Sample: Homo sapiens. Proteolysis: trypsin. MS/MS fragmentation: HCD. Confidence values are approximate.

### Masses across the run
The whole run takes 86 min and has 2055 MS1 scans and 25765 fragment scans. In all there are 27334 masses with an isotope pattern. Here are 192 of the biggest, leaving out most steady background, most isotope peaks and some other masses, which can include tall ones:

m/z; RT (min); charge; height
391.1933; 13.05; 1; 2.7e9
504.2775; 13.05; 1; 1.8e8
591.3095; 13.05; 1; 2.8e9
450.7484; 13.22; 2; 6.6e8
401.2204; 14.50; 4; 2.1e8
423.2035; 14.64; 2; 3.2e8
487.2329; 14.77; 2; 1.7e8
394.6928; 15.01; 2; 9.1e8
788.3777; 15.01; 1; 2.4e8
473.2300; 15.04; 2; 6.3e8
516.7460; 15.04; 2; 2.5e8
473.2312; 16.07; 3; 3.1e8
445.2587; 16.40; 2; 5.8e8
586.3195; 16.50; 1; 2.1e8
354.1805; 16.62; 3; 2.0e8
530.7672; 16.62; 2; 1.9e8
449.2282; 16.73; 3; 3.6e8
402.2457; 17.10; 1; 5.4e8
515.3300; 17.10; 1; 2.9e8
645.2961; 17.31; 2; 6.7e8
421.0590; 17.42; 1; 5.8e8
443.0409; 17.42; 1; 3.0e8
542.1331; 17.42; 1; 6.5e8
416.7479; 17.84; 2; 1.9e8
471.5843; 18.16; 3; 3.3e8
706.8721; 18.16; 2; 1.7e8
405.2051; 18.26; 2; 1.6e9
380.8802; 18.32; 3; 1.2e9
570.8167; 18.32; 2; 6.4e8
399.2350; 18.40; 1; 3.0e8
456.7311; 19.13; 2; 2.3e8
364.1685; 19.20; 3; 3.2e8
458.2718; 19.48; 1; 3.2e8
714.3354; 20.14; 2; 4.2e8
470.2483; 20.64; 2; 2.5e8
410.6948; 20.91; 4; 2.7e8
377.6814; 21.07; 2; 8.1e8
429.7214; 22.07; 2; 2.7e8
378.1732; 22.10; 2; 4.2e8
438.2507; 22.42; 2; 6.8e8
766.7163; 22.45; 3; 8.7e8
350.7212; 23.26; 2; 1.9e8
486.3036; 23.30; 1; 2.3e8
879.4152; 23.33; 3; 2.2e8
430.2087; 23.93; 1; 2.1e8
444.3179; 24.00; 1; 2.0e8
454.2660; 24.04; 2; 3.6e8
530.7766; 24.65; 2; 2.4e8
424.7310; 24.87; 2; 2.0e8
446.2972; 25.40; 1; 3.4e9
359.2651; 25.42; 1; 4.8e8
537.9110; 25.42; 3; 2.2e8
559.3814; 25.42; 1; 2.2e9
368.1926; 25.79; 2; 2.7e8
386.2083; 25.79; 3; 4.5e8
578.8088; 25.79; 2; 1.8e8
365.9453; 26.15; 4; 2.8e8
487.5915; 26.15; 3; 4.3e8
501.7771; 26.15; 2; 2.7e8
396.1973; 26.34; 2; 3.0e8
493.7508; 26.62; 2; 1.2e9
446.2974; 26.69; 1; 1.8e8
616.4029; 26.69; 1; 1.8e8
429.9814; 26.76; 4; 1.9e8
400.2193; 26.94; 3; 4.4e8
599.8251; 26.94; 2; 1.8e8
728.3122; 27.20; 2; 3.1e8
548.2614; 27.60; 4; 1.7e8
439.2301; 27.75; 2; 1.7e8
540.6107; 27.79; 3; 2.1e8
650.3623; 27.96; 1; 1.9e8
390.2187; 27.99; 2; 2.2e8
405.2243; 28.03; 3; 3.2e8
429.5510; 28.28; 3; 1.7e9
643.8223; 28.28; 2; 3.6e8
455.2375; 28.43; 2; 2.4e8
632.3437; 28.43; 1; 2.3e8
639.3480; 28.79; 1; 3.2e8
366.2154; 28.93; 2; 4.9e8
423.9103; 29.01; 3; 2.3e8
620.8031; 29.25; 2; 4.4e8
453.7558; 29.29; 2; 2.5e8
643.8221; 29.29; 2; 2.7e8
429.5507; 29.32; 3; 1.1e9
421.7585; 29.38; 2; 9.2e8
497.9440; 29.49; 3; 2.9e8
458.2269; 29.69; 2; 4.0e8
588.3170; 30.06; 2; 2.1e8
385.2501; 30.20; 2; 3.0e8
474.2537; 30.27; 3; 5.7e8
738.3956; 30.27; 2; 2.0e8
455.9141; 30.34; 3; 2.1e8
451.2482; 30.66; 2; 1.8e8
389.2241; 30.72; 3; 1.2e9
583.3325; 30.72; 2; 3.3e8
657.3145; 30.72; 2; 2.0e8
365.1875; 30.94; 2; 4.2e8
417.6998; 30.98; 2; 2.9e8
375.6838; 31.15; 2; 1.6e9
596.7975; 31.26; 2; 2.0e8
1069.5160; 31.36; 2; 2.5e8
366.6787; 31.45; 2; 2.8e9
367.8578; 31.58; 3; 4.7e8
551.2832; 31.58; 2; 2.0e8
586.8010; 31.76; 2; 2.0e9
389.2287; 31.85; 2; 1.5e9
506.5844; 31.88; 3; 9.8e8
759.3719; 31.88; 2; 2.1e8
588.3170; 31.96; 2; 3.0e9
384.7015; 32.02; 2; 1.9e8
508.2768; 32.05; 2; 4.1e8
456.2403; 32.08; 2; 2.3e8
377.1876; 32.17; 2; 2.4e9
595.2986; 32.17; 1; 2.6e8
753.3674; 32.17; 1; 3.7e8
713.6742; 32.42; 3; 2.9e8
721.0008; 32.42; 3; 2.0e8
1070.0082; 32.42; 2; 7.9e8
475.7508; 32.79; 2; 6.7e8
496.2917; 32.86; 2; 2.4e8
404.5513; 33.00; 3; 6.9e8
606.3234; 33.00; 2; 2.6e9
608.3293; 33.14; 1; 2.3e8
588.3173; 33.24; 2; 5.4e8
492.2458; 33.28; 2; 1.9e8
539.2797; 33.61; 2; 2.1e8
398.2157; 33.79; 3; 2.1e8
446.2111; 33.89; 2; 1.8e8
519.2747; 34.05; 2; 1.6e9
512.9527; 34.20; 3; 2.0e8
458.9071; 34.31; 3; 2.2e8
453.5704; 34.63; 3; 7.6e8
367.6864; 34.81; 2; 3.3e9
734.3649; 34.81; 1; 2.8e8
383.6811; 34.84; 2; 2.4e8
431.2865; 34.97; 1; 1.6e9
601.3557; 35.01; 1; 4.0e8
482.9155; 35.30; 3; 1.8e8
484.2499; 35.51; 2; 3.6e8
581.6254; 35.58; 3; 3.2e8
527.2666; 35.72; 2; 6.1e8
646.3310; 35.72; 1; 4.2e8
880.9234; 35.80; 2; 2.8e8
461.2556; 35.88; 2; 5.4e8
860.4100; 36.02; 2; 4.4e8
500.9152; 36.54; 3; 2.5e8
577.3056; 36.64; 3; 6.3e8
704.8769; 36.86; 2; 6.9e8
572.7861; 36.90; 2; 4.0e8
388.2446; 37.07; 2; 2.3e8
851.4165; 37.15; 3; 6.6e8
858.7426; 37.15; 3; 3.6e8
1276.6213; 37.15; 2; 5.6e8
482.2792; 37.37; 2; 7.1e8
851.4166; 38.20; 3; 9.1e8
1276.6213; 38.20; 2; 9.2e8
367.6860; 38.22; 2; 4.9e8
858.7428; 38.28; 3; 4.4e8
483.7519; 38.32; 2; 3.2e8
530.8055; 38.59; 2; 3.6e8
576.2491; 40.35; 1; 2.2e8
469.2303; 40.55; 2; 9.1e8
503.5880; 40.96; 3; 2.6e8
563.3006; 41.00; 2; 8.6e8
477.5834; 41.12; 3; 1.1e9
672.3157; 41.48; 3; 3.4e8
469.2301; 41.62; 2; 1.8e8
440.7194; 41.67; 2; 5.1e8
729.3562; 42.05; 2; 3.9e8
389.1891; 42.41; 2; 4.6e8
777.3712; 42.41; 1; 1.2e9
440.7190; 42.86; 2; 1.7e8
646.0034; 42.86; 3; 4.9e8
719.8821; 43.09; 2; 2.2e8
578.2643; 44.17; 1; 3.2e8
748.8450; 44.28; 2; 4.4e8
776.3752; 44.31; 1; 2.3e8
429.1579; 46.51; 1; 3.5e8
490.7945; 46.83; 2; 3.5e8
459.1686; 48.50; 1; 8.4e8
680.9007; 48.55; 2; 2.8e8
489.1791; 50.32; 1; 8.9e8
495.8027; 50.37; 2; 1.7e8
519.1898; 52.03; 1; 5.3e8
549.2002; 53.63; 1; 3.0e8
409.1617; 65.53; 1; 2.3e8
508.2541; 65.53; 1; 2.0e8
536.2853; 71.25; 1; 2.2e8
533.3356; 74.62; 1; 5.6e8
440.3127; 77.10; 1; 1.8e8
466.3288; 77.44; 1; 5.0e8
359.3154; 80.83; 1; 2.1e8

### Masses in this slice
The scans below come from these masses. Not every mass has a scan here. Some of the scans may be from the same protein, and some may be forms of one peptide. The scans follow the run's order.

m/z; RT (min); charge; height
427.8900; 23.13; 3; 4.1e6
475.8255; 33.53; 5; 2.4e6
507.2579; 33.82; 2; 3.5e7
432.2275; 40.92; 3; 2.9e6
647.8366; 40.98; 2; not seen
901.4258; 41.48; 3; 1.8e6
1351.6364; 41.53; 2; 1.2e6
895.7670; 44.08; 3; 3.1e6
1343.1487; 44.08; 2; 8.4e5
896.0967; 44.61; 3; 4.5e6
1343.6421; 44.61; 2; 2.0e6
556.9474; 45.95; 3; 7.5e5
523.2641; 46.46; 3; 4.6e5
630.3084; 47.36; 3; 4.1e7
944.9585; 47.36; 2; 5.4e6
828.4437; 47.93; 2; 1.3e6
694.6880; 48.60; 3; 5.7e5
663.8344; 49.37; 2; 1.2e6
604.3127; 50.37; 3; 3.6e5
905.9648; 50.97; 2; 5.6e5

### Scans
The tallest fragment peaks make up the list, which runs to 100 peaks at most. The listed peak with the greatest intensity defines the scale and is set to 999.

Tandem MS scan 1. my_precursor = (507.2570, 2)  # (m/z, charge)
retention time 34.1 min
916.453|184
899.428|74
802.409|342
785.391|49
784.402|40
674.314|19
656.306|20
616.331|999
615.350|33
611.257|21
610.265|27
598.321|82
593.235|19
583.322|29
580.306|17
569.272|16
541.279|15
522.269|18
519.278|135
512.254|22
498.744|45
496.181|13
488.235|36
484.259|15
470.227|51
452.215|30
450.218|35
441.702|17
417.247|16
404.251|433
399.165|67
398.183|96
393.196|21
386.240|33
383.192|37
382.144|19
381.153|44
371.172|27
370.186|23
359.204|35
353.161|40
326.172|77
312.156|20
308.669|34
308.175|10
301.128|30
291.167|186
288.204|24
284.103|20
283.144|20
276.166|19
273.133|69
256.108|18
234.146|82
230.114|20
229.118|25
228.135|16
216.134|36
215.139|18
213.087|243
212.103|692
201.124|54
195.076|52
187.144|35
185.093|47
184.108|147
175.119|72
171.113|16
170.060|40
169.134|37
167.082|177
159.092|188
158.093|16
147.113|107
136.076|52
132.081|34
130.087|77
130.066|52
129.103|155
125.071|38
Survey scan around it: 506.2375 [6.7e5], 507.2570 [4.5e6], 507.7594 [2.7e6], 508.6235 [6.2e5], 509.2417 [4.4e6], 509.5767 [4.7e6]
Potential peptides: {"PNWPDLGSK": "99%"}
Peak labels:
  147.113 y1
  234.146 y2
  291.167 y3
  404.251 y4
  519.278 y5
  616.331 y6
  308.669 y6++
  802.409 y7
  916.453 y8
  212.103 b2
  398.183 b3
  610.265 b5
  129.103 y1-H2O
  130.087 y1-NH3
  216.134 y2-H2O
  386.240 y4-H2O
  598.321 y6-H2O
  784.402 y7-H2O
  785.391 y7-NH3
  393.196 y7-NH3++
  899.428 y8-NH3
  450.218 y8-NH3++
  195.076 b2-NH3
  381.153 b3-NH3
  593.235 b5-NH3
  184.108 a2
  370.186 a3
  498.744 p-NH3++
  171.113 int LG
  185.093 int PD-CO
  201.124 int DL-CO
  213.087 int PD
  229.118 int DL
  273.133 int NW-CO
  301.128 int NW
  326.172 int PDL
  383.192 int PDLG
  399.165 int WPD
  470.227 int PDLGS
  512.254 int WPDL
  159.092 W immonium

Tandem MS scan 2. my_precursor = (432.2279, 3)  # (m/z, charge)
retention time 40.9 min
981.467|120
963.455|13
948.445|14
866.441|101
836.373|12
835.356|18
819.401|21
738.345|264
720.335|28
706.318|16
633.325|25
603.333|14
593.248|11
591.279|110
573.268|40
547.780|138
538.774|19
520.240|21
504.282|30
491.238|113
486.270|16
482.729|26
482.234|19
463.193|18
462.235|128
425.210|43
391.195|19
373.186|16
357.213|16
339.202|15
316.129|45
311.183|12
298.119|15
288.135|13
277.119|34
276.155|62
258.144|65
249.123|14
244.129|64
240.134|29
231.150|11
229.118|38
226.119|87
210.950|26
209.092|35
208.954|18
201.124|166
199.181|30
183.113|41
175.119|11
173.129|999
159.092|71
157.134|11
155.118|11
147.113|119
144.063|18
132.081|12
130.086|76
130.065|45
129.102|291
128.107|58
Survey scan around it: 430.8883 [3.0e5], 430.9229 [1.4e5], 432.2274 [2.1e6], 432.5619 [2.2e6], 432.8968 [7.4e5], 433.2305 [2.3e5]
Potential peptides: {"SLLDKFEWEK": "99%"}
Peak labels:
  147.113 y1
  276.155 y2
  462.235 y3
  591.279 y4
  738.345 y5
  866.441 y6
  981.467 y7
  491.238 y7++
  547.780 y8++
  201.124 b2
  129.102 y1-H2O
  130.086 y1-NH3
  258.144 y2-H2O
  573.268 y4-H2O
  720.335 y5-H2O
  425.210 y6-NH3++
  963.455 y7-H2O
  482.234 y7-H2O++
  482.729 y7-NH3++
  538.774 y8-H2O++
  183.113 b2-H2O
  173.129 a2
  229.118 int LD
  244.129 int DK
  249.123 int FE-CO
  277.119 int FE
  288.135 int EW-CO
  298.119 int EW-H2O
  316.129 int EW
  357.213 int LDK
  391.195 int DKF
  504.282 int LDKF
  520.240 int DKFE
  159.092 W immonium

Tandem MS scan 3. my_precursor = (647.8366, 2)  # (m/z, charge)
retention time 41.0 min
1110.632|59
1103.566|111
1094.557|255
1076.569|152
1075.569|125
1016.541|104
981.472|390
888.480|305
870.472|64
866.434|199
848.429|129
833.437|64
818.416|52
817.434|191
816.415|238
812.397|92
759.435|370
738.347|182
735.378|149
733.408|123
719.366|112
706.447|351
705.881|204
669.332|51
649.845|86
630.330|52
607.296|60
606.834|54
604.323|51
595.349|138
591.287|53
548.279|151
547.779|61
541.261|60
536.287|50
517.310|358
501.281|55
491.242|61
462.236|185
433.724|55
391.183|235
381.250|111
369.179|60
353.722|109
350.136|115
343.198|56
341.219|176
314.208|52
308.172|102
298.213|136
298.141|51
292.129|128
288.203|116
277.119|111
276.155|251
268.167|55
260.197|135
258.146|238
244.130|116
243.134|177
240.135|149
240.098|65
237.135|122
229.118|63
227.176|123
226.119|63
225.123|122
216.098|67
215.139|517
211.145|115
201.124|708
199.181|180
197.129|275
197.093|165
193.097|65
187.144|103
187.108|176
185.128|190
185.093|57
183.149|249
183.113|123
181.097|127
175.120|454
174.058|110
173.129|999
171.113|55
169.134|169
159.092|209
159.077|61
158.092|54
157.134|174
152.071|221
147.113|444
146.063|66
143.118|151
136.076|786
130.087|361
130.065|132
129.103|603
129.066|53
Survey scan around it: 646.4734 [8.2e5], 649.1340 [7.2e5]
Same neutral mass as scan 2, at another charge and at about the same time. The peaks in common include scan 2's y2, y3, y4, y5, y6, y7, y7++ and y8++.
Potential peptides: {"SLLDKFEWEK": "99%"}
Peak labels:
  147.113 y1
  276.155 y2
  462.236 y3
  591.287 y4
  738.347 y5
  866.434 y6
  433.724 y6++
  981.472 y7
  491.242 y7++
  1094.557 y8
  547.779 y8++
  604.323 y9++
  201.124 b2
  314.208 b3
  833.437 b7
  129.103 y1-H2O
  130.087 y1-NH3
  258.146 y2-H2O
  848.429 y6-H2O
  183.113 b2-H2O
  816.415 b7-NH3
  173.129 a2
  159.092 W immonium

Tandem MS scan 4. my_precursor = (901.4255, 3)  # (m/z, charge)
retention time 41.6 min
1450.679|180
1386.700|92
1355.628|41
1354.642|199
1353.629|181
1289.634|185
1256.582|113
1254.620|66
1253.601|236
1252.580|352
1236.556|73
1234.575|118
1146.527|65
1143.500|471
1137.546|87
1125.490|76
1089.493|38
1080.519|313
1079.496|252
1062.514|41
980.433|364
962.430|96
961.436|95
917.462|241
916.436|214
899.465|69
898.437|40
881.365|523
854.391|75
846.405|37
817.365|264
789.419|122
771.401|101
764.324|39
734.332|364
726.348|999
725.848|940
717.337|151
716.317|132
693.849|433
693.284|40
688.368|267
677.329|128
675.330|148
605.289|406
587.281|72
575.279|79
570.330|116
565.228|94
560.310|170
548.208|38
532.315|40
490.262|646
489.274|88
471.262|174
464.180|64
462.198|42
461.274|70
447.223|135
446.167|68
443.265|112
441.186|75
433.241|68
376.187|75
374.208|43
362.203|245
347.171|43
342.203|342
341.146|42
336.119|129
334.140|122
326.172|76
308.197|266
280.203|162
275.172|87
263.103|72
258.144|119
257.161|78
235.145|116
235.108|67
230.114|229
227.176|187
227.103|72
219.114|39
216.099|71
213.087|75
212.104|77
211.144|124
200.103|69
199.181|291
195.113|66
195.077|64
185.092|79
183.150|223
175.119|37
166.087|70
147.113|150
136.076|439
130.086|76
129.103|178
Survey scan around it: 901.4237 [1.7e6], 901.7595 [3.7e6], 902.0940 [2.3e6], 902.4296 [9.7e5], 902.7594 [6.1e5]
Potential peptides: {"LLN(+0.98)FAQTQYGDPPIYVM(+15.99)EN(+0.98)GASQK": "99%"}
Peak labels:
  147.113 y1
  275.172 y2
  362.203 y3
  433.241 y4
  490.262 y5
  605.289 y6
  734.332 y7
  881.365 y8
  441.186 y8++
  980.433 y9
  1143.500 y10
  1256.582 y11
  1353.629 y12
  677.329 y12++
  1450.679 y13
  725.848 y13++
  227.176 b2
  342.203 b3
  489.274 b4
  560.310 b5
  688.368 b6
  789.419 b7
  917.462 b8
  1137.546 b10
  1252.580 b11
  129.103 y1-H2O
  130.086 y1-NH3
  257.161 y2-H2O
  258.144 y2-NH3
  587.281 y6-H2O
  716.317 y7-H2O
  817.365 y8-CH4SO
  916.436 y9-CH4SO
  962.430 y9-H2O
  1079.496 y10-CH4SO
  1125.490 y10-H2O
  1289.634 y12-CH4SO
  693.849 y13-CH4SO++
  717.337 y13-NH3++
  471.262 b4-H2O
  771.401 b7-H2O
  899.465 b8-H2O
  1062.514 b9-H2O
  1234.575 b11-H2O
  199.181 a2
  461.274 a4
  532.315 a5
  183.150 int PI-CO
  185.092 int DP-CO
  195.113 int PP
  200.103 int AQ
  211.144 int PI
  212.104 int QT-H2O
  213.087 int DP
  216.099 int SQ
  219.114 int FA
  230.114 int QT
  235.108 int N(+0.98)F-CO
  263.103 int N(+0.98)F
  308.197 int PPI
  334.140 int N(+0.98)FA
  336.119 int YGD
  347.171 int FAQ
  374.208 int PIY
  376.187 int LN(+0.98)F
  447.223 int LN(+0.98)FA
  462.198 int N(+0.98)FAQ
  464.180 int QYGD
  570.330 int PPIYV
  136.076 Y immonium
  726.348 y13++ 13C
  1354.642 y12 13C

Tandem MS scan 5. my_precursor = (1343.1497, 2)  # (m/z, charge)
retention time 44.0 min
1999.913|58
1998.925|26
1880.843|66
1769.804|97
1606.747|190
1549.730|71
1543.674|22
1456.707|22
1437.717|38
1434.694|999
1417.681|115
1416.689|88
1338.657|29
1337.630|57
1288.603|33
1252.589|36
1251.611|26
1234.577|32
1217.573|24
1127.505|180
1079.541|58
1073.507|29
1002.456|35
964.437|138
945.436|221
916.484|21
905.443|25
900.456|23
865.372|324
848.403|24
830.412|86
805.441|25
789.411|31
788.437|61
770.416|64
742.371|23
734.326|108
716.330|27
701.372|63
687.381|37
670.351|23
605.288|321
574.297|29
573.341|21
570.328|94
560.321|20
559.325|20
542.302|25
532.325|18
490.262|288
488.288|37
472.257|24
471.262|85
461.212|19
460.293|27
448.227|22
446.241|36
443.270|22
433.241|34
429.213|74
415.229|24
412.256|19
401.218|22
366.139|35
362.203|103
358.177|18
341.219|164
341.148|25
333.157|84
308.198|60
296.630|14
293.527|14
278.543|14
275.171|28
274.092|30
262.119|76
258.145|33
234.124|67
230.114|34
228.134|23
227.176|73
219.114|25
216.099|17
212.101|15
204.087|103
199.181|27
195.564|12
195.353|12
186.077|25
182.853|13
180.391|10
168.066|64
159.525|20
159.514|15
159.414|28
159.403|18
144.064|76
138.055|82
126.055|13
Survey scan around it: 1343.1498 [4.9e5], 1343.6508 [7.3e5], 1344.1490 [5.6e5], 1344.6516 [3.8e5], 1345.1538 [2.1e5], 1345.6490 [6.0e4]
Compared with scan 4, the neutral mass is about 16.97 Da lighter. The peaks in common include that scan's b2, y2, y3, y4, y5, y6 and y7.
Potential peptides: {"LLNFAQTQYGDPPIYVMEN(+0.98)GASQK": "99%"}
Peak labels:
  275.171 y2
  362.203 y3
  433.241 y4
  490.262 y5
  605.288 y6
  734.326 y7
  865.372 y8
  964.437 y9
  1127.505 y10
  1337.630 y12
  1434.694 y13
  1549.730 y14
  1606.747 y15
  1769.804 y16
  1998.925 y18
  227.176 b2
  341.219 b3
  488.288 b4
  559.325 b5
  687.381 b6
  788.437 b7
  916.484 b8
  1079.541 b9
  1251.611 b11
  258.145 y2-NH3
  415.229 y4-H2O
  472.257 y5-H2O
  716.330 y7-H2O
  1416.689 y13-H2O
  1417.681 y13-NH3
  1880.843 y17-NH3
  471.262 b4-NH3
  542.302 b5-NH3
  670.351 b6-NH3
  770.416 b7-H2O
  1234.577 b11-NH3
  199.181 a2
  460.293 a4
  212.101 int QT-H2O
  216.099 int SQ
  219.114 int FA
  228.134 int LN
  230.114 int QT
  234.124 int NF-CO
  262.119 int NF
  308.198 int PPI
  333.157 int NFA
  429.213 int AQTQ
  446.241 int LNFA
  461.212 int NFAQ
  570.328 int PPIYV
  701.372 int PPIYVM
  1999.913 y18 13C

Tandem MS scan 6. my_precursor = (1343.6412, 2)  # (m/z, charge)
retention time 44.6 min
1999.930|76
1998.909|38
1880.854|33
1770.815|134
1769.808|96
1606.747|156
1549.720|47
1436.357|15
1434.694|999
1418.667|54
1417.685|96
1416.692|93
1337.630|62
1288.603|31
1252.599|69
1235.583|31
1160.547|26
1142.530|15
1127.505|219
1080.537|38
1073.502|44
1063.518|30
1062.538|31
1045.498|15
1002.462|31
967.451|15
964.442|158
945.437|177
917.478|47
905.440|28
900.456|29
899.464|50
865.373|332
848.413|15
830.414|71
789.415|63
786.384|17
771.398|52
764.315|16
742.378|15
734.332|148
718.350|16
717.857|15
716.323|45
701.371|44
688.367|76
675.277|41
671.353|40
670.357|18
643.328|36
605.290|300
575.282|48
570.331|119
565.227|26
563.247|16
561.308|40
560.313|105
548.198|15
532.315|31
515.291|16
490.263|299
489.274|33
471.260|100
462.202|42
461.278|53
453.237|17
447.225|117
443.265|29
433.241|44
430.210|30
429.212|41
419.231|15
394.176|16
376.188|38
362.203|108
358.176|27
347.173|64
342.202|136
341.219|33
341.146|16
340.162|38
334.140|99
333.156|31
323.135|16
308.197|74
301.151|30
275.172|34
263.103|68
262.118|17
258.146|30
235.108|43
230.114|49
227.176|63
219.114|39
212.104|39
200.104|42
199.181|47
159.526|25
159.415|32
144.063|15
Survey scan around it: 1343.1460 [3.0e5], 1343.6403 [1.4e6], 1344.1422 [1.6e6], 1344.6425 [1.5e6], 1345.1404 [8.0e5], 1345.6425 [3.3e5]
Against scan 5, the neutral mass is about 0.98 Da heavier. Recurring here: scan 5's y8, y9, y10, y13, y14, y15, y16 and y18. Shifted by that mass: scan 5's b3 to 342.202, b4 to 489.274, b5 to 560.313, b6 to 688.367, b7 to 789.415.
Potential peptides: {"LLN(+0.98)FAQTQYGDPPIYVMEN(+0.98)GASQK": "98%"}
Peak labels:
  275.172 y2
  362.203 y3
  433.241 y4
  490.263 y5
  605.290 y6
  734.332 y7
  865.373 y8
  964.442 y9
  1127.505 y10
  1434.694 y13
  717.857 y13++
  1549.720 y14
  1606.747 y15
  1769.808 y16
  1998.909 y18
  227.176 b2
  342.202 b3
  489.274 b4
  560.313 b5
  688.367 b6
  789.415 b7
  917.478 b8
  1080.537 b9
  258.146 y2-NH3
  716.323 y7-H2O
  1416.692 y13-H2O
  1880.854 y17-NH3
  471.260 b4-H2O
  670.357 b6-H2O
  771.398 b7-H2O
  899.464 b8-H2O
  900.456 b8-NH3
  1063.518 b9-NH3
  199.181 a2
  461.278 a4
  532.315 a5
  200.104 int AQ
  212.104 int QT-H2O
  219.114 int FA
  230.114 int QT
  235.108 int N(+0.98)F-CO
  263.103 int N(+0.98)F
  301.151 int AQT
  308.197 int PPI
  334.140 int N(+0.98)FA
  347.173 int FAQ
  376.188 int LN(+0.98)F
  429.212 int AQTQ
  447.225 int LN(+0.98)FA
  462.202 int N(+0.98)FAQ
  570.331 int PPIYV
  701.371 int PPIYVM
  1417.685 y13-H2O 13C
  1770.815 y16 13C

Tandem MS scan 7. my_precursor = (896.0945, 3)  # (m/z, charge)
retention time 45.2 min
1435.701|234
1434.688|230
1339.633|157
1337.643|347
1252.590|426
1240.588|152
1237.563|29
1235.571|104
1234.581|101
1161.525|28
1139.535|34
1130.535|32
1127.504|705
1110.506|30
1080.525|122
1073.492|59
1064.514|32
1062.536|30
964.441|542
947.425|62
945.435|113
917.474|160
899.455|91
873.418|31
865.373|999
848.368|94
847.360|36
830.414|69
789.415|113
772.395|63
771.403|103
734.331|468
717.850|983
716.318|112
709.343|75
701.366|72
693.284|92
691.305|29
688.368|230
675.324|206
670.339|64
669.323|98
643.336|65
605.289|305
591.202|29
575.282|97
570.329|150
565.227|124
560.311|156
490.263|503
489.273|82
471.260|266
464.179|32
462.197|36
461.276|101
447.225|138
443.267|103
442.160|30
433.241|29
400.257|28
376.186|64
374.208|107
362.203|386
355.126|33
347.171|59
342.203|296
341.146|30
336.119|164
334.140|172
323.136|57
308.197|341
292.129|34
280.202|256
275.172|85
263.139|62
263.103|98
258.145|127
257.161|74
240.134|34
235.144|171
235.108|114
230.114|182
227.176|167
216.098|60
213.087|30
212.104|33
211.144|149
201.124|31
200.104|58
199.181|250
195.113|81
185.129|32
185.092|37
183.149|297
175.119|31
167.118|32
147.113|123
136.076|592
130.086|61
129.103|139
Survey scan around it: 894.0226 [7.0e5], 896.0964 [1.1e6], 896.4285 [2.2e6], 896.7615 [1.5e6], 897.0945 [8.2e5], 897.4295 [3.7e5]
The same neutral mass as scan 6, at another charge. Shared peaks include that scan's y5, y6, y7, y8, y9, y10, y13 and y13++.
Potential peptides: {"LLN(+0.98)FAQTQYGDPPIYVMEN(+0.98)GASQK": "99%"}
Peak labels:
  147.113 y1
  275.172 y2
  362.203 y3
  433.241 y4
  490.263 y5
  605.289 y6
  734.331 y7
  865.373 y8
  964.441 y9
  1127.504 y10
  1240.588 y11
  1337.643 y12
  669.323 y12++
  1434.688 y13
  717.850 y13++
  227.176 b2
  342.203 b3
  489.273 b4
  560.311 b5
  688.368 b6
  789.415 b7
  917.474 b8
  1252.590 b11
  129.103 y1-H2O
  130.086 y1-NH3
  257.161 y2-H2O
  258.145 y2-NH3
  716.318 y7-H2O
  847.360 y8-H2O
  709.343 y13-NH3++
  471.260 b4-H2O
  771.403 b7-H2O
  772.395 b7-NH3
  899.455 b8-H2O
  1062.536 b9-H2O
  1234.581 b11-H2O
  199.181 a2
  461.276 a4
  167.118 int PP-CO
  183.149 int PI-CO
  185.092 int DP-CO
  195.113 int PP
  200.104 int AQ
  211.144 int PI
  212.104 int QT-H2O
  213.087 int DP
  216.098 int SQ
  230.114 int QT
  235.108 int N(+0.98)F-CO
  235.144 int YV-CO
  263.103 int N(+0.98)F
  263.139 int YV
  292.129 int QY
  308.197 int PPI
  334.140 int N(+0.98)FA
  336.119 int YGD
  347.171 int FAQ
  374.208 int PIY
  376.186 int LN(+0.98)F
  447.225 int LN(+0.98)FA
  462.197 int N(+0.98)FAQ
  464.179 int QYGD
  570.329 int PPIYV
  701.366 int PPIYVM
  136.076 Y immonium
  1435.701 y13 13C

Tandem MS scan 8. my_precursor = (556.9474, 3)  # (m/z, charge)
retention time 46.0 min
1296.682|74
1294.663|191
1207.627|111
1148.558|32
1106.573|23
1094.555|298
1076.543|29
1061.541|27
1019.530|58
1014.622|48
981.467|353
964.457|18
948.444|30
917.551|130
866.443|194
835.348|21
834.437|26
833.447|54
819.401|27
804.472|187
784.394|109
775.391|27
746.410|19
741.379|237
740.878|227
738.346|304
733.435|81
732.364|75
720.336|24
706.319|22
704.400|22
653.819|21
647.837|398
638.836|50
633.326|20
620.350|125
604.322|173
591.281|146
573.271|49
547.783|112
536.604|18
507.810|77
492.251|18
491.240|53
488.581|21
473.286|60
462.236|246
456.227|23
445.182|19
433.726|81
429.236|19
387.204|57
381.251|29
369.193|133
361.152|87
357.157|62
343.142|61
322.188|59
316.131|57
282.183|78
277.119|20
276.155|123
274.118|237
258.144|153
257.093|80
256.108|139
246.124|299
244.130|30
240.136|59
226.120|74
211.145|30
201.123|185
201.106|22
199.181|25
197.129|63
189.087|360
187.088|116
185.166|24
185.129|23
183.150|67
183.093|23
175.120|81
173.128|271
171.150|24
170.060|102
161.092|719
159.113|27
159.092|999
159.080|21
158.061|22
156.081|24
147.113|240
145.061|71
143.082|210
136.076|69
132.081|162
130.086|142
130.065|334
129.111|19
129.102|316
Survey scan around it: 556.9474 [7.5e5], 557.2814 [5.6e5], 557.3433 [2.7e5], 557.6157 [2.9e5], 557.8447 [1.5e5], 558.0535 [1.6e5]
Against scan 2, the neutral mass is about 374.16 Da heavier. Recurring here: that scan's y2, y3, y4, y5, y6, y7, y7++ and y8++.
Potential peptides: {"TSWSLLDKFEWEK": "99%"}
Peak labels:
  147.113 y1
  276.155 y2
  462.236 y3
  591.281 y4
  738.346 y5
  866.443 y6
  433.726 y6++
  981.467 y7
  491.240 y7++
  1094.555 y8
  547.783 y8++
  1207.627 y9
  604.322 y9++
  1294.663 y10
  647.837 y10++
  740.878 y11++
  784.394 y12++
  189.087 b2
  129.102 y1-H2O
  130.086 y1-NH3
  258.144 y2-H2O
  573.271 y4-H2O
  720.336 y5-H2O
  1076.543 y8-H2O
  638.836 y10-H2O++
  732.364 y11-NH3++
  775.391 y12-H2O++
  357.157 b3-H2O
  1061.541 b9-NH3
  161.092 a2
  173.128 int SL-CO
  201.123 int SL
  244.130 int DK
  246.124 int SW-CO
  256.108 int SW-H2O
  274.118 int SW
  277.119 int FE
  316.131 int EW
  343.142 int SWS-H2O
  361.152 int SWS
  369.193 int WSL-H2O
  387.204 int WSL
  429.236 int SLLD
  159.092 W immonium
  741.379 y11++ 13C

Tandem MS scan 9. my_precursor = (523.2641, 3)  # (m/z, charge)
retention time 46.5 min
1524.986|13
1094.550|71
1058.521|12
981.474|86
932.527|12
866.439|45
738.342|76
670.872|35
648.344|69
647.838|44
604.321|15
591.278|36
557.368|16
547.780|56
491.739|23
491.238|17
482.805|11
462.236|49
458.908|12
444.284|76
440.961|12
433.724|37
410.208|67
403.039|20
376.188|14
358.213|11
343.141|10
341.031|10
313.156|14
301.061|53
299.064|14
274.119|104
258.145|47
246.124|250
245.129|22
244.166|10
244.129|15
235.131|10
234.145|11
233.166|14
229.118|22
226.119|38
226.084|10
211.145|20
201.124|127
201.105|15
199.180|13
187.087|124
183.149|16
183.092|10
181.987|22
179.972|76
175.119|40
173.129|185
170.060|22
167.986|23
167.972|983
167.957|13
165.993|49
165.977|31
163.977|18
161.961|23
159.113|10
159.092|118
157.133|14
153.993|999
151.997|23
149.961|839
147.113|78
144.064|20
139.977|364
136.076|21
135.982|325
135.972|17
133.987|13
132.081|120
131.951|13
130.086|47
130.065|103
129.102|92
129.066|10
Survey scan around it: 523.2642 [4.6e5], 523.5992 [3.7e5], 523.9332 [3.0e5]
Compared with scan 8, this peptide measures about 101.05 Da lighter. Recurring here: that scan's y6, y6++, y7, y7++, y8, y8++, y9++ and y10++.
Potential peptides: {"SWSLLDKFEWEK": "95%"}
Peak labels:
  147.113 y1
  462.236 y3
  591.278 y4
  738.342 y5
  866.439 y6
  433.724 y6++
  981.474 y7
  491.238 y7++
  1094.550 y8
  547.780 y8++
  604.321 y9++
  647.838 y10++
  274.119 b2
  129.102 y1-H2O
  130.086 y1-NH3
  258.145 y2-H2O
  343.141 b3-H2O
  246.124 a2
  159.092 W immonium
  648.344 y10++ 13C

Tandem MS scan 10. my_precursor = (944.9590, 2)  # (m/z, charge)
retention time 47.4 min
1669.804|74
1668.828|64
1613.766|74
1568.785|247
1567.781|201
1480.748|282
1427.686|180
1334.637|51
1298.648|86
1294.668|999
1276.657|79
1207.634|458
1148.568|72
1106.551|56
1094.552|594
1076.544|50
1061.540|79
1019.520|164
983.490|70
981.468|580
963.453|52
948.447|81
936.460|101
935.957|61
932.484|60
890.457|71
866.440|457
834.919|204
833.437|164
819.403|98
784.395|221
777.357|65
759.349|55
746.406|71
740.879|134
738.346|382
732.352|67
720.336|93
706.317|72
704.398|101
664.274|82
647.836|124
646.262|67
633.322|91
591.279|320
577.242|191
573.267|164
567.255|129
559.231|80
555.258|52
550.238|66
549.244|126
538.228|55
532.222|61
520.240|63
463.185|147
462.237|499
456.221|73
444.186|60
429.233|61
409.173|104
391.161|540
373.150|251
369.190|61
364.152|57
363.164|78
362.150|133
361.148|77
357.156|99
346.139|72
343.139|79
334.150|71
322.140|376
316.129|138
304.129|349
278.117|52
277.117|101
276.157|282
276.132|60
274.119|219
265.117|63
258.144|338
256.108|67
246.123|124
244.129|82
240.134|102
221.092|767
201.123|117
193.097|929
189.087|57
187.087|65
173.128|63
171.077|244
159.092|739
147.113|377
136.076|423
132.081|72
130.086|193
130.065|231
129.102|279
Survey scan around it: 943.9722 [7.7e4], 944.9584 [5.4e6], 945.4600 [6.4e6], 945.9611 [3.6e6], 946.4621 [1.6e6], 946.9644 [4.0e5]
Relative to scan 8, this peptide measures about 220.08 Da heavier. Shared peaks include scan 8's y6, y7, y8, y9, y10, y10++, y11++ and y12++. Moved by the same mass: scan 8's b2 to 409.173 (b4 here).
Potential peptides: {"GYTSWSLLDKFEWEK": "99%"}
Peak labels:
  147.113 y1
  276.157 y2
  462.237 y3
  591.279 y4
  738.346 y5
  866.440 y6
  981.468 y7
  1094.552 y8
  1207.634 y9
  1294.668 y10
  647.836 y10++
  1480.748 y11
  740.879 y11++
  1567.781 y12
  784.395 y12++
  1668.828 y13
  834.919 y13++
  221.092 b2
  322.140 b3
  409.173 b4
  1298.648 b11
  1427.686 b12
  1613.766 b13
  129.102 y1-H2O
  130.086 y1-NH3
  258.144 y2-H2O
  573.267 y4-H2O
  720.336 y5-H2O
  963.453 y7-H2O
  1076.544 y8-H2O
  1276.657 y10-H2O
  304.129 b3-H2O
  391.161 b4-H2O
  577.242 b5-H2O
  664.274 b6-H2O
  777.357 b7-H2O
  193.097 a2
  935.957 p-H2O++
  171.077 int TS-H2O
  173.128 int SL-CO
  189.087 int TS
  201.123 int SL
  244.129 int DK
  246.123 int SW-CO
  256.108 int SW-H2O
  265.117 int YT
  274.119 int SW
  277.117 int FE
  316.129 int EW
  343.139 int SWS-H2O
  361.148 int SWS
  429.233 int SLLD
  520.240 int DKFE
  538.228 int YTSW
  136.076 Y immonium
  159.092 W immonium
  936.460 p-H2O++ 13C
  1568.785 y12 13C

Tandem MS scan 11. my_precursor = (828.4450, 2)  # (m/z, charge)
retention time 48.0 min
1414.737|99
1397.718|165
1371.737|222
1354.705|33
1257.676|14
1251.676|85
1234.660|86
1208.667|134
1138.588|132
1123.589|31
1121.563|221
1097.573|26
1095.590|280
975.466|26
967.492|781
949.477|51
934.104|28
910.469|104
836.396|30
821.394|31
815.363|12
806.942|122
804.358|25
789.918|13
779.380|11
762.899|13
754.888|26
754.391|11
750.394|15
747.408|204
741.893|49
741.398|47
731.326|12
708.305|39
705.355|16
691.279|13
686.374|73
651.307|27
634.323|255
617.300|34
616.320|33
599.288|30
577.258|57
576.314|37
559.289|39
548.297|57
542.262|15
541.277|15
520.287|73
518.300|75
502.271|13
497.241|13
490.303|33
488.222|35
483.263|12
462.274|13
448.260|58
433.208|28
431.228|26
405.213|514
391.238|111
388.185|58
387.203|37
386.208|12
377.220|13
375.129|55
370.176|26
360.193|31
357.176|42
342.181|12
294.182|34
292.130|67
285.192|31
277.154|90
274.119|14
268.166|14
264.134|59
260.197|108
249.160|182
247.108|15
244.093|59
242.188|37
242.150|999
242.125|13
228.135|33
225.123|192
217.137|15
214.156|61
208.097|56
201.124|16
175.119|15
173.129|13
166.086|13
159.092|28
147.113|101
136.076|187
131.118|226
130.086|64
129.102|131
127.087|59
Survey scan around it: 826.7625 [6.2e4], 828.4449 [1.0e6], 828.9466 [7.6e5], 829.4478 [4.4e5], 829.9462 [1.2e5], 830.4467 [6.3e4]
Potential peptides: {"IQYLK(+43.01)GYINEMLK": "90%"}
Peak labels:
  147.113 y1
  260.197 y2
  391.238 y3
  634.323 y5
  747.408 y6
  910.469 y7
  967.492 y8
  1138.588 y9
  1251.676 y10
  1414.737 y11
  242.150 b2
  405.213 b3
  518.300 b4
  129.102 y1-H2O
  130.086 y1-NH3
  242.188 y2-H2O
  502.271 y4-H2O
  617.300 y5-NH3
  949.477 y8-H2O
  1121.563 y9-NH3
  1234.660 y10-NH3
  1397.718 y11-NH3
  762.899 y12-H2O++
  225.123 b2-NH3
  387.203 b3-H2O
  388.185 b3-NH3
  214.156 a2
  377.220 a3
  490.303 a4
  228.135 int IN
  244.093 int NE
  249.160 int YL-CO
  264.134 int QY-CO
  277.154 int YL
  285.192 int LK(+43.01)
  292.130 int QY
  357.176 int INE
  576.314 int QYLK(+43.01)
  136.076 Y immonium

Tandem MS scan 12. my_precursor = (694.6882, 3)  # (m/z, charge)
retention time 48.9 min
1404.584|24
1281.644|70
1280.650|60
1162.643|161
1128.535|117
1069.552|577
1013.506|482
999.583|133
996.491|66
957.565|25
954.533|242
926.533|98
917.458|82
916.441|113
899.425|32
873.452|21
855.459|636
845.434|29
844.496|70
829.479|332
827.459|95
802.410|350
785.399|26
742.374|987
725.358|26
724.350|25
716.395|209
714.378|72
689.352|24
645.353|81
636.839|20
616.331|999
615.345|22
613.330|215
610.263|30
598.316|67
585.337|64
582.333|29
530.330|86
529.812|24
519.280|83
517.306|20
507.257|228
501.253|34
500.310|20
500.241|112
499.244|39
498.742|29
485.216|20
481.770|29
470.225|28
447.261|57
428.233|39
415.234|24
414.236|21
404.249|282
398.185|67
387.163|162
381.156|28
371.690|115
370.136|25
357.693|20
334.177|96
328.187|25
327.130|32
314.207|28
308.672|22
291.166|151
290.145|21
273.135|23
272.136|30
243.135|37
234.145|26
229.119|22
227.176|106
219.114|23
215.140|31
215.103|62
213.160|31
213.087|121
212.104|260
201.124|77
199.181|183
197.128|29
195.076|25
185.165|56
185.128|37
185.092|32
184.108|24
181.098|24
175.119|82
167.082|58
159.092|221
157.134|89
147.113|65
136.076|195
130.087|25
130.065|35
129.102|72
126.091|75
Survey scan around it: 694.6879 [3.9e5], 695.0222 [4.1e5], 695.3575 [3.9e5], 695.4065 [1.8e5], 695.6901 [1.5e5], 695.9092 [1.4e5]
Relative to scan 1, this peptide measures about 1068.54 Da heavier. Shared peaks include that scan's y1, y2, y3, y4, y5, y6, y6++ and y7. Moved by the same mass: scan 1's b2 to 1280.650 (b11 here).
Potential peptides: {"DRDLIELVDPNWPDLGSK": "99%"}
Peak labels:
  147.113 y1
  234.145 y2
  291.166 y3
  404.249 y4
  519.280 y5
  616.331 y6
  308.672 y6++
  802.410 y7
  1013.506 y9
  507.257 y9++
  1128.535 y10
  272.136 b2
  387.163 b3
  500.241 b4
  613.330 b5
  742.374 b6
  371.690 b6++
  855.459 b7
  428.233 b7++
  954.533 b8
  1069.552 b9
  1280.650 b11
  129.102 y1-H2O
  130.087 y1-NH3
  598.316 y6-H2O
  899.425 y8-NH3
  996.491 y9-NH3
  498.742 y9-NH3++
  370.136 b3-NH3
  585.337 a5
  714.378 a6
  827.459 a7
  926.533 a8
  184.108 int PN-CO
  185.092 int DP-CO
  185.165 int LV-CO
  199.181 int LI-CO
  201.124 int DL-CO
  212.104 int PN
  213.087 int DP
  213.160 int LV
  215.103 int VD
  215.140 int IE-CO
  227.176 int LI
  229.119 int DL
  243.135 int IE
  327.130 int DPN
  328.187 int LVD
  398.185 int PNW
  470.225 int PDLGS
  610.263 int PNWPD
  159.092 W immonium
  1281.644 b11 13C

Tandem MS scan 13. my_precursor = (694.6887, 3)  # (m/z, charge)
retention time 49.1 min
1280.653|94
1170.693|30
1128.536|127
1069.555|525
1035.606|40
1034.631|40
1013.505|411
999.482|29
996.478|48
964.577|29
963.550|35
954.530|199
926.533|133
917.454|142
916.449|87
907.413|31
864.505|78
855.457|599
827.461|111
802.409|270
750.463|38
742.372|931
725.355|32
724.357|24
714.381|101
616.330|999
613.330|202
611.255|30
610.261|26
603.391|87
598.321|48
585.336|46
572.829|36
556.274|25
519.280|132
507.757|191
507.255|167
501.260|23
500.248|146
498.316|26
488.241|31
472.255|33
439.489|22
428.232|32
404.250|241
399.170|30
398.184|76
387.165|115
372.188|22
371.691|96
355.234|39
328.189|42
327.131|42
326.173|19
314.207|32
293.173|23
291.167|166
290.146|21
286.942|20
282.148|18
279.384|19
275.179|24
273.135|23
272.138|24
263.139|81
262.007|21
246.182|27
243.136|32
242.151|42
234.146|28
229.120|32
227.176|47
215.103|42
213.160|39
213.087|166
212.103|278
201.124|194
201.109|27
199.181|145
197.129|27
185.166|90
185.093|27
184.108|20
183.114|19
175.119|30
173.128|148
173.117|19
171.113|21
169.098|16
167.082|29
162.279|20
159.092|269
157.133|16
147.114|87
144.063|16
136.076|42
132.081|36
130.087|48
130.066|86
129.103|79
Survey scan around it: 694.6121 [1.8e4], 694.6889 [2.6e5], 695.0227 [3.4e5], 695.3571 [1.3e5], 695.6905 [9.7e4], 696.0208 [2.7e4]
Same precursor as scan 12 and at about the same time. The peaks in common include that scan's y3, y4, y5, y6, y7, y9, y9++ and y10.
Potential peptides: {"DRDLIELVDPNWPDLGSK": "99%"}
Peak labels:
  147.114 y1
  234.146 y2
  291.167 y3
  404.250 y4
  519.280 y5
  616.330 y6
  802.409 y7
  916.449 y8
  1013.505 y9
  507.255 y9++
  1128.536 y10
  272.138 b2
  387.165 b3
  500.248 b4
  613.330 b5
  742.372 b6
  371.691 b6++
  855.457 b7
  428.232 b7++
  954.530 b8
  1069.555 b9
  1280.653 b11
  129.103 y1-H2O
  130.087 y1-NH3
  501.260 y5-H2O
  598.321 y6-H2O
  996.478 y9-NH3
  724.357 b6-H2O
  725.355 b6-NH3
  472.255 a4
  585.336 a5
  714.381 a6
  827.461 a7
  926.533 a8
  171.113 int LG
  184.108 int PN-CO
  185.093 int DP-CO
  185.166 int LV-CO
  199.181 int LI-CO
  201.124 int DL-CO
  212.103 int PN
  213.087 int DP
  213.160 int LV
  215.103 int VD
  227.176 int LI
  229.120 int DL
  243.136 int IE
  326.173 int PDL
  327.131 int DPN
  328.189 int LVD
  398.184 int PNW
  399.170 int WPD
  610.261 int PNWPD
  159.092 W immonium
  507.757 y9++ 13C

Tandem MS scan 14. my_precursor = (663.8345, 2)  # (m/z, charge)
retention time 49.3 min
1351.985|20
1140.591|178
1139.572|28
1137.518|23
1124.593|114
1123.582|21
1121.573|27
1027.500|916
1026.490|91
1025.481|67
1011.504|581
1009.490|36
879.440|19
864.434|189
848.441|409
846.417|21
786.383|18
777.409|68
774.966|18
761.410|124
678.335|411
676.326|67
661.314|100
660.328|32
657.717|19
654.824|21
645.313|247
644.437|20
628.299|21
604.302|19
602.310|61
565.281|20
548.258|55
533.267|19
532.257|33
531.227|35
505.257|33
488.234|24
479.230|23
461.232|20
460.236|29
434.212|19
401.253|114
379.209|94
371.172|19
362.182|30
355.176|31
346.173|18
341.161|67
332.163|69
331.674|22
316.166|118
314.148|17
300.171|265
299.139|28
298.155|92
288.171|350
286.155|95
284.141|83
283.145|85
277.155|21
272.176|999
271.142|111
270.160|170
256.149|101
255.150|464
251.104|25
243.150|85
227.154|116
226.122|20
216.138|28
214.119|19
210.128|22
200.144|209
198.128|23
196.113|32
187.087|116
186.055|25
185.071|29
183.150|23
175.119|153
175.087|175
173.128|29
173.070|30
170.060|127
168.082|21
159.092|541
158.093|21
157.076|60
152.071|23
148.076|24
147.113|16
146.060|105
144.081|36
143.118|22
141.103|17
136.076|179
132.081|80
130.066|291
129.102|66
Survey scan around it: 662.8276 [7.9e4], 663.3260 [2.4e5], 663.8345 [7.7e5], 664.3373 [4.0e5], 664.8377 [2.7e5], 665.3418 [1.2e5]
Potential peptides: {"WLYSVP(+15.99)WGFR": "45%", "WLYSVPW(+15.99)GFR": "30%"}
The peaks do not settle the modification site.
Peak labels (top candidate):
  175.119 y1
  379.209 y3
  678.335 y5
  777.409 y6
  864.434 y7
  1027.500 y8
  1140.591 y9
  300.171 b2
  158.093 y1-NH3
  362.182 y3-NH3
  548.258 y4-NH3
  661.314 y5-NH3
  1009.490 y8-H2O
  532.257 b4-H2O
  272.176 a2
  654.824 p-H2O++
  251.104 int YS
  277.155 int LY
  136.076 Y immonium
  159.092 W immonium

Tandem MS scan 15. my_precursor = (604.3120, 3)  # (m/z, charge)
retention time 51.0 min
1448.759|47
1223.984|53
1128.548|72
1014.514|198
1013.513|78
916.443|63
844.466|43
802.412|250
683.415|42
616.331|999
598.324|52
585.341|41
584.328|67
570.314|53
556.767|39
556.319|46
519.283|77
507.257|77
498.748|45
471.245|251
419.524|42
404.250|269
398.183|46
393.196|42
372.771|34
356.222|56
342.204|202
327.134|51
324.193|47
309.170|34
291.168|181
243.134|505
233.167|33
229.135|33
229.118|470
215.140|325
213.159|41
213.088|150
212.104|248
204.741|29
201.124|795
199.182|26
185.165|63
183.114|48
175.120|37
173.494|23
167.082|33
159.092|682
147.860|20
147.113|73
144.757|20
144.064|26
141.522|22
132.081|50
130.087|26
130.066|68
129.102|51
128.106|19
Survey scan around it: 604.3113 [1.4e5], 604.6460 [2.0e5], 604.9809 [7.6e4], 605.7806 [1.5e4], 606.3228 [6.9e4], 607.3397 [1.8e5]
Against scan 12, the neutral mass is about 271.13 Da lighter. Recurring here: that scan's y3, y4, y5, y6, y7, y9, y9++ and y10. Shifted by that mass: scan 12's b4 to 229.118 (b2 here), b5 to 342.204 (b3 here), b6 to 471.245 (b4 here), b7 to 584.328 (b5 here).
Potential peptides: {"DLIELVDPNWPDLGSK": "99%"}
Peak labels:
  147.113 y1
  291.168 y3
  404.250 y4
  519.283 y5
  616.331 y6
  802.412 y7
  916.443 y8
  1013.513 y9
  507.257 y9++
  1128.548 y10
  229.118 b2
  342.204 b3
  471.245 b4
  584.328 b5
  129.102 y1-H2O
  130.087 y1-NH3
  598.324 y6-H2O
  393.196 y7-NH3++
  498.748 y9-NH3++
  324.193 b3-H2O
  201.124 a2
  185.165 int LV-CO
  212.104 int PN
  213.088 int DP
  213.159 int LV
  215.140 int IE-CO
  243.134 int IE
  398.183 int PNW
  159.092 W immonium

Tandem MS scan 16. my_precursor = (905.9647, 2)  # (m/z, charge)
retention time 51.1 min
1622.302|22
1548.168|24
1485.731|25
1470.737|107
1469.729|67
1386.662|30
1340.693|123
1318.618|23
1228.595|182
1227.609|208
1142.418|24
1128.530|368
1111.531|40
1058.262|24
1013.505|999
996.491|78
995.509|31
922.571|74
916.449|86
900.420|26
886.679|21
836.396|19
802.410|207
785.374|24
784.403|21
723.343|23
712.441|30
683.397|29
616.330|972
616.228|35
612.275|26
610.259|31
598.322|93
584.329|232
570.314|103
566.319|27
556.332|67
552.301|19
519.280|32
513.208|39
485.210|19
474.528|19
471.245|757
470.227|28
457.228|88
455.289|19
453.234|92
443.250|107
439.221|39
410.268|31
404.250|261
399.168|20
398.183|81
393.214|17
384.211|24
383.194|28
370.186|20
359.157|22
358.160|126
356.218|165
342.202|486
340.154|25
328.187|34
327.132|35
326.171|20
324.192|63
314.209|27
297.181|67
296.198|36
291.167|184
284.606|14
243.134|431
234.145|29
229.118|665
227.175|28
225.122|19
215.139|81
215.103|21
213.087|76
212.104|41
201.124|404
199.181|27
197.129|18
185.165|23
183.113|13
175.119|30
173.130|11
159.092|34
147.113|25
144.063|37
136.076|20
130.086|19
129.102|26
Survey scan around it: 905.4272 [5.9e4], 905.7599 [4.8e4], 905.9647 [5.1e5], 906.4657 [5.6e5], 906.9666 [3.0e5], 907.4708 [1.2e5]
The same neutral mass as scan 15, in a different charge state and at about the same time. The peaks in common include that scan's y3, y4, y5, y6, y7, y8, y9 and y10.
Potential peptides: {"DLIELVDPNWPDLGSK": "99%"}
Peak labels:
  147.113 y1
  234.145 y2
  291.167 y3
  404.250 y4
  519.280 y5
  616.330 y6
  802.410 y7
  916.449 y8
  1013.505 y9
  1128.530 y10
  1227.609 y11
  1340.693 y12
  1469.729 y13
  229.118 b2
  342.202 b3
  471.245 b4
  584.329 b5
  683.397 b6
  129.102 y1-H2O
  130.086 y1-NH3
  598.322 y6-H2O
  784.403 y7-H2O
  324.192 b3-H2O
  453.234 b4-H2O
  566.319 b5-H2O
  201.124 a2
  314.209 a3
  443.250 a4
  556.332 a5
  199.181 int LI-CO
  212.104 int PN
  213.087 int DP
  215.103 int VD
  215.139 int IE-CO
  225.122 int IE-H2O
  227.175 int LI
  243.134 int IE
  326.171 int PDL
  327.132 int DPN
  328.187 int LVD
  356.218 int LIE
  383.194 int PDLG
  398.183 int PNW
  399.168 int WPD
  455.289 int IELV
  457.228 int ELVD
  470.227 int PDLGS
  513.208 int DPNW
  610.259 int PNWPD
  723.343 int PNWPDL
  159.092 W immonium
  1470.737 y13 13C

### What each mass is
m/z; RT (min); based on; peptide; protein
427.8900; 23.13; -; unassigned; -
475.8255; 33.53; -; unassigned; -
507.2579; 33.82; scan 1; PNWPDLGSK; LCTL
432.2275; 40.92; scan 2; SLLDKFEWEK; LCTL
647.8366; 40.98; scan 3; SLLDKFEWEK; LCTL
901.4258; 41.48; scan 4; LLN(+0.98)FAQTQYGDPPIYVM(+15.99)EN(+0.98)GASQK; LCTL
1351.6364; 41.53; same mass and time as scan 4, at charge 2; LLN(+0.98)FAQTQYGDPPIYVM(+15.99)EN(+0.98)GASQK; LCTL
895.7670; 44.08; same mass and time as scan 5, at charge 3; LLNFAQTQYGDPPIYVMEN(+0.98)GASQK; LCTL
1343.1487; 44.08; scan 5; LLNFAQTQYGDPPIYVMEN(+0.98)GASQK; LCTL
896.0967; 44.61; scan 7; LLN(+0.98)FAQTQYGDPPIYVMEN(+0.98)GASQK; LCTL
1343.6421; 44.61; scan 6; LLN(+0.98)FAQTQYGDPPIYVMEN(+0.98)GASQK; LCTL
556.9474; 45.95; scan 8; TSWSLLDKFEWEK; LCTL
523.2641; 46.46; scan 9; SWSLLDKFEWEK; LCTL
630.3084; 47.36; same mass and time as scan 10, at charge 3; GYTSWSLLDKFEWEK; LCTL
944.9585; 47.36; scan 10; GYTSWSLLDKFEWEK; LCTL
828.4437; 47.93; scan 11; IQYLK(+43.01)GYINEMLK; LCTL
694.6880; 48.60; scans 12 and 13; DRDLIELVDPNWPDLGSK; LCTL
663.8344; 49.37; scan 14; WLYSVP(+15.99)WGFR (only a guess); LCTL, if the peptide is right
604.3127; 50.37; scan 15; DLIELVDPNWPDLGSK; LCTL
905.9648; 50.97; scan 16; DLIELVDPNWPDLGSK; LCTL

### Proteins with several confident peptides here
- Scans 1, 2, 3, 4, 5, 6, 7, 8, 9, 10, 11, 12, 13, 15 and 16: 9 peptides of Lactase-like protein (LCTL, Q6UWM7). These scans cover residues 365-382, 394-417, 429-441 and 451-465 of its 567 residues. Scan 14 may belong here too.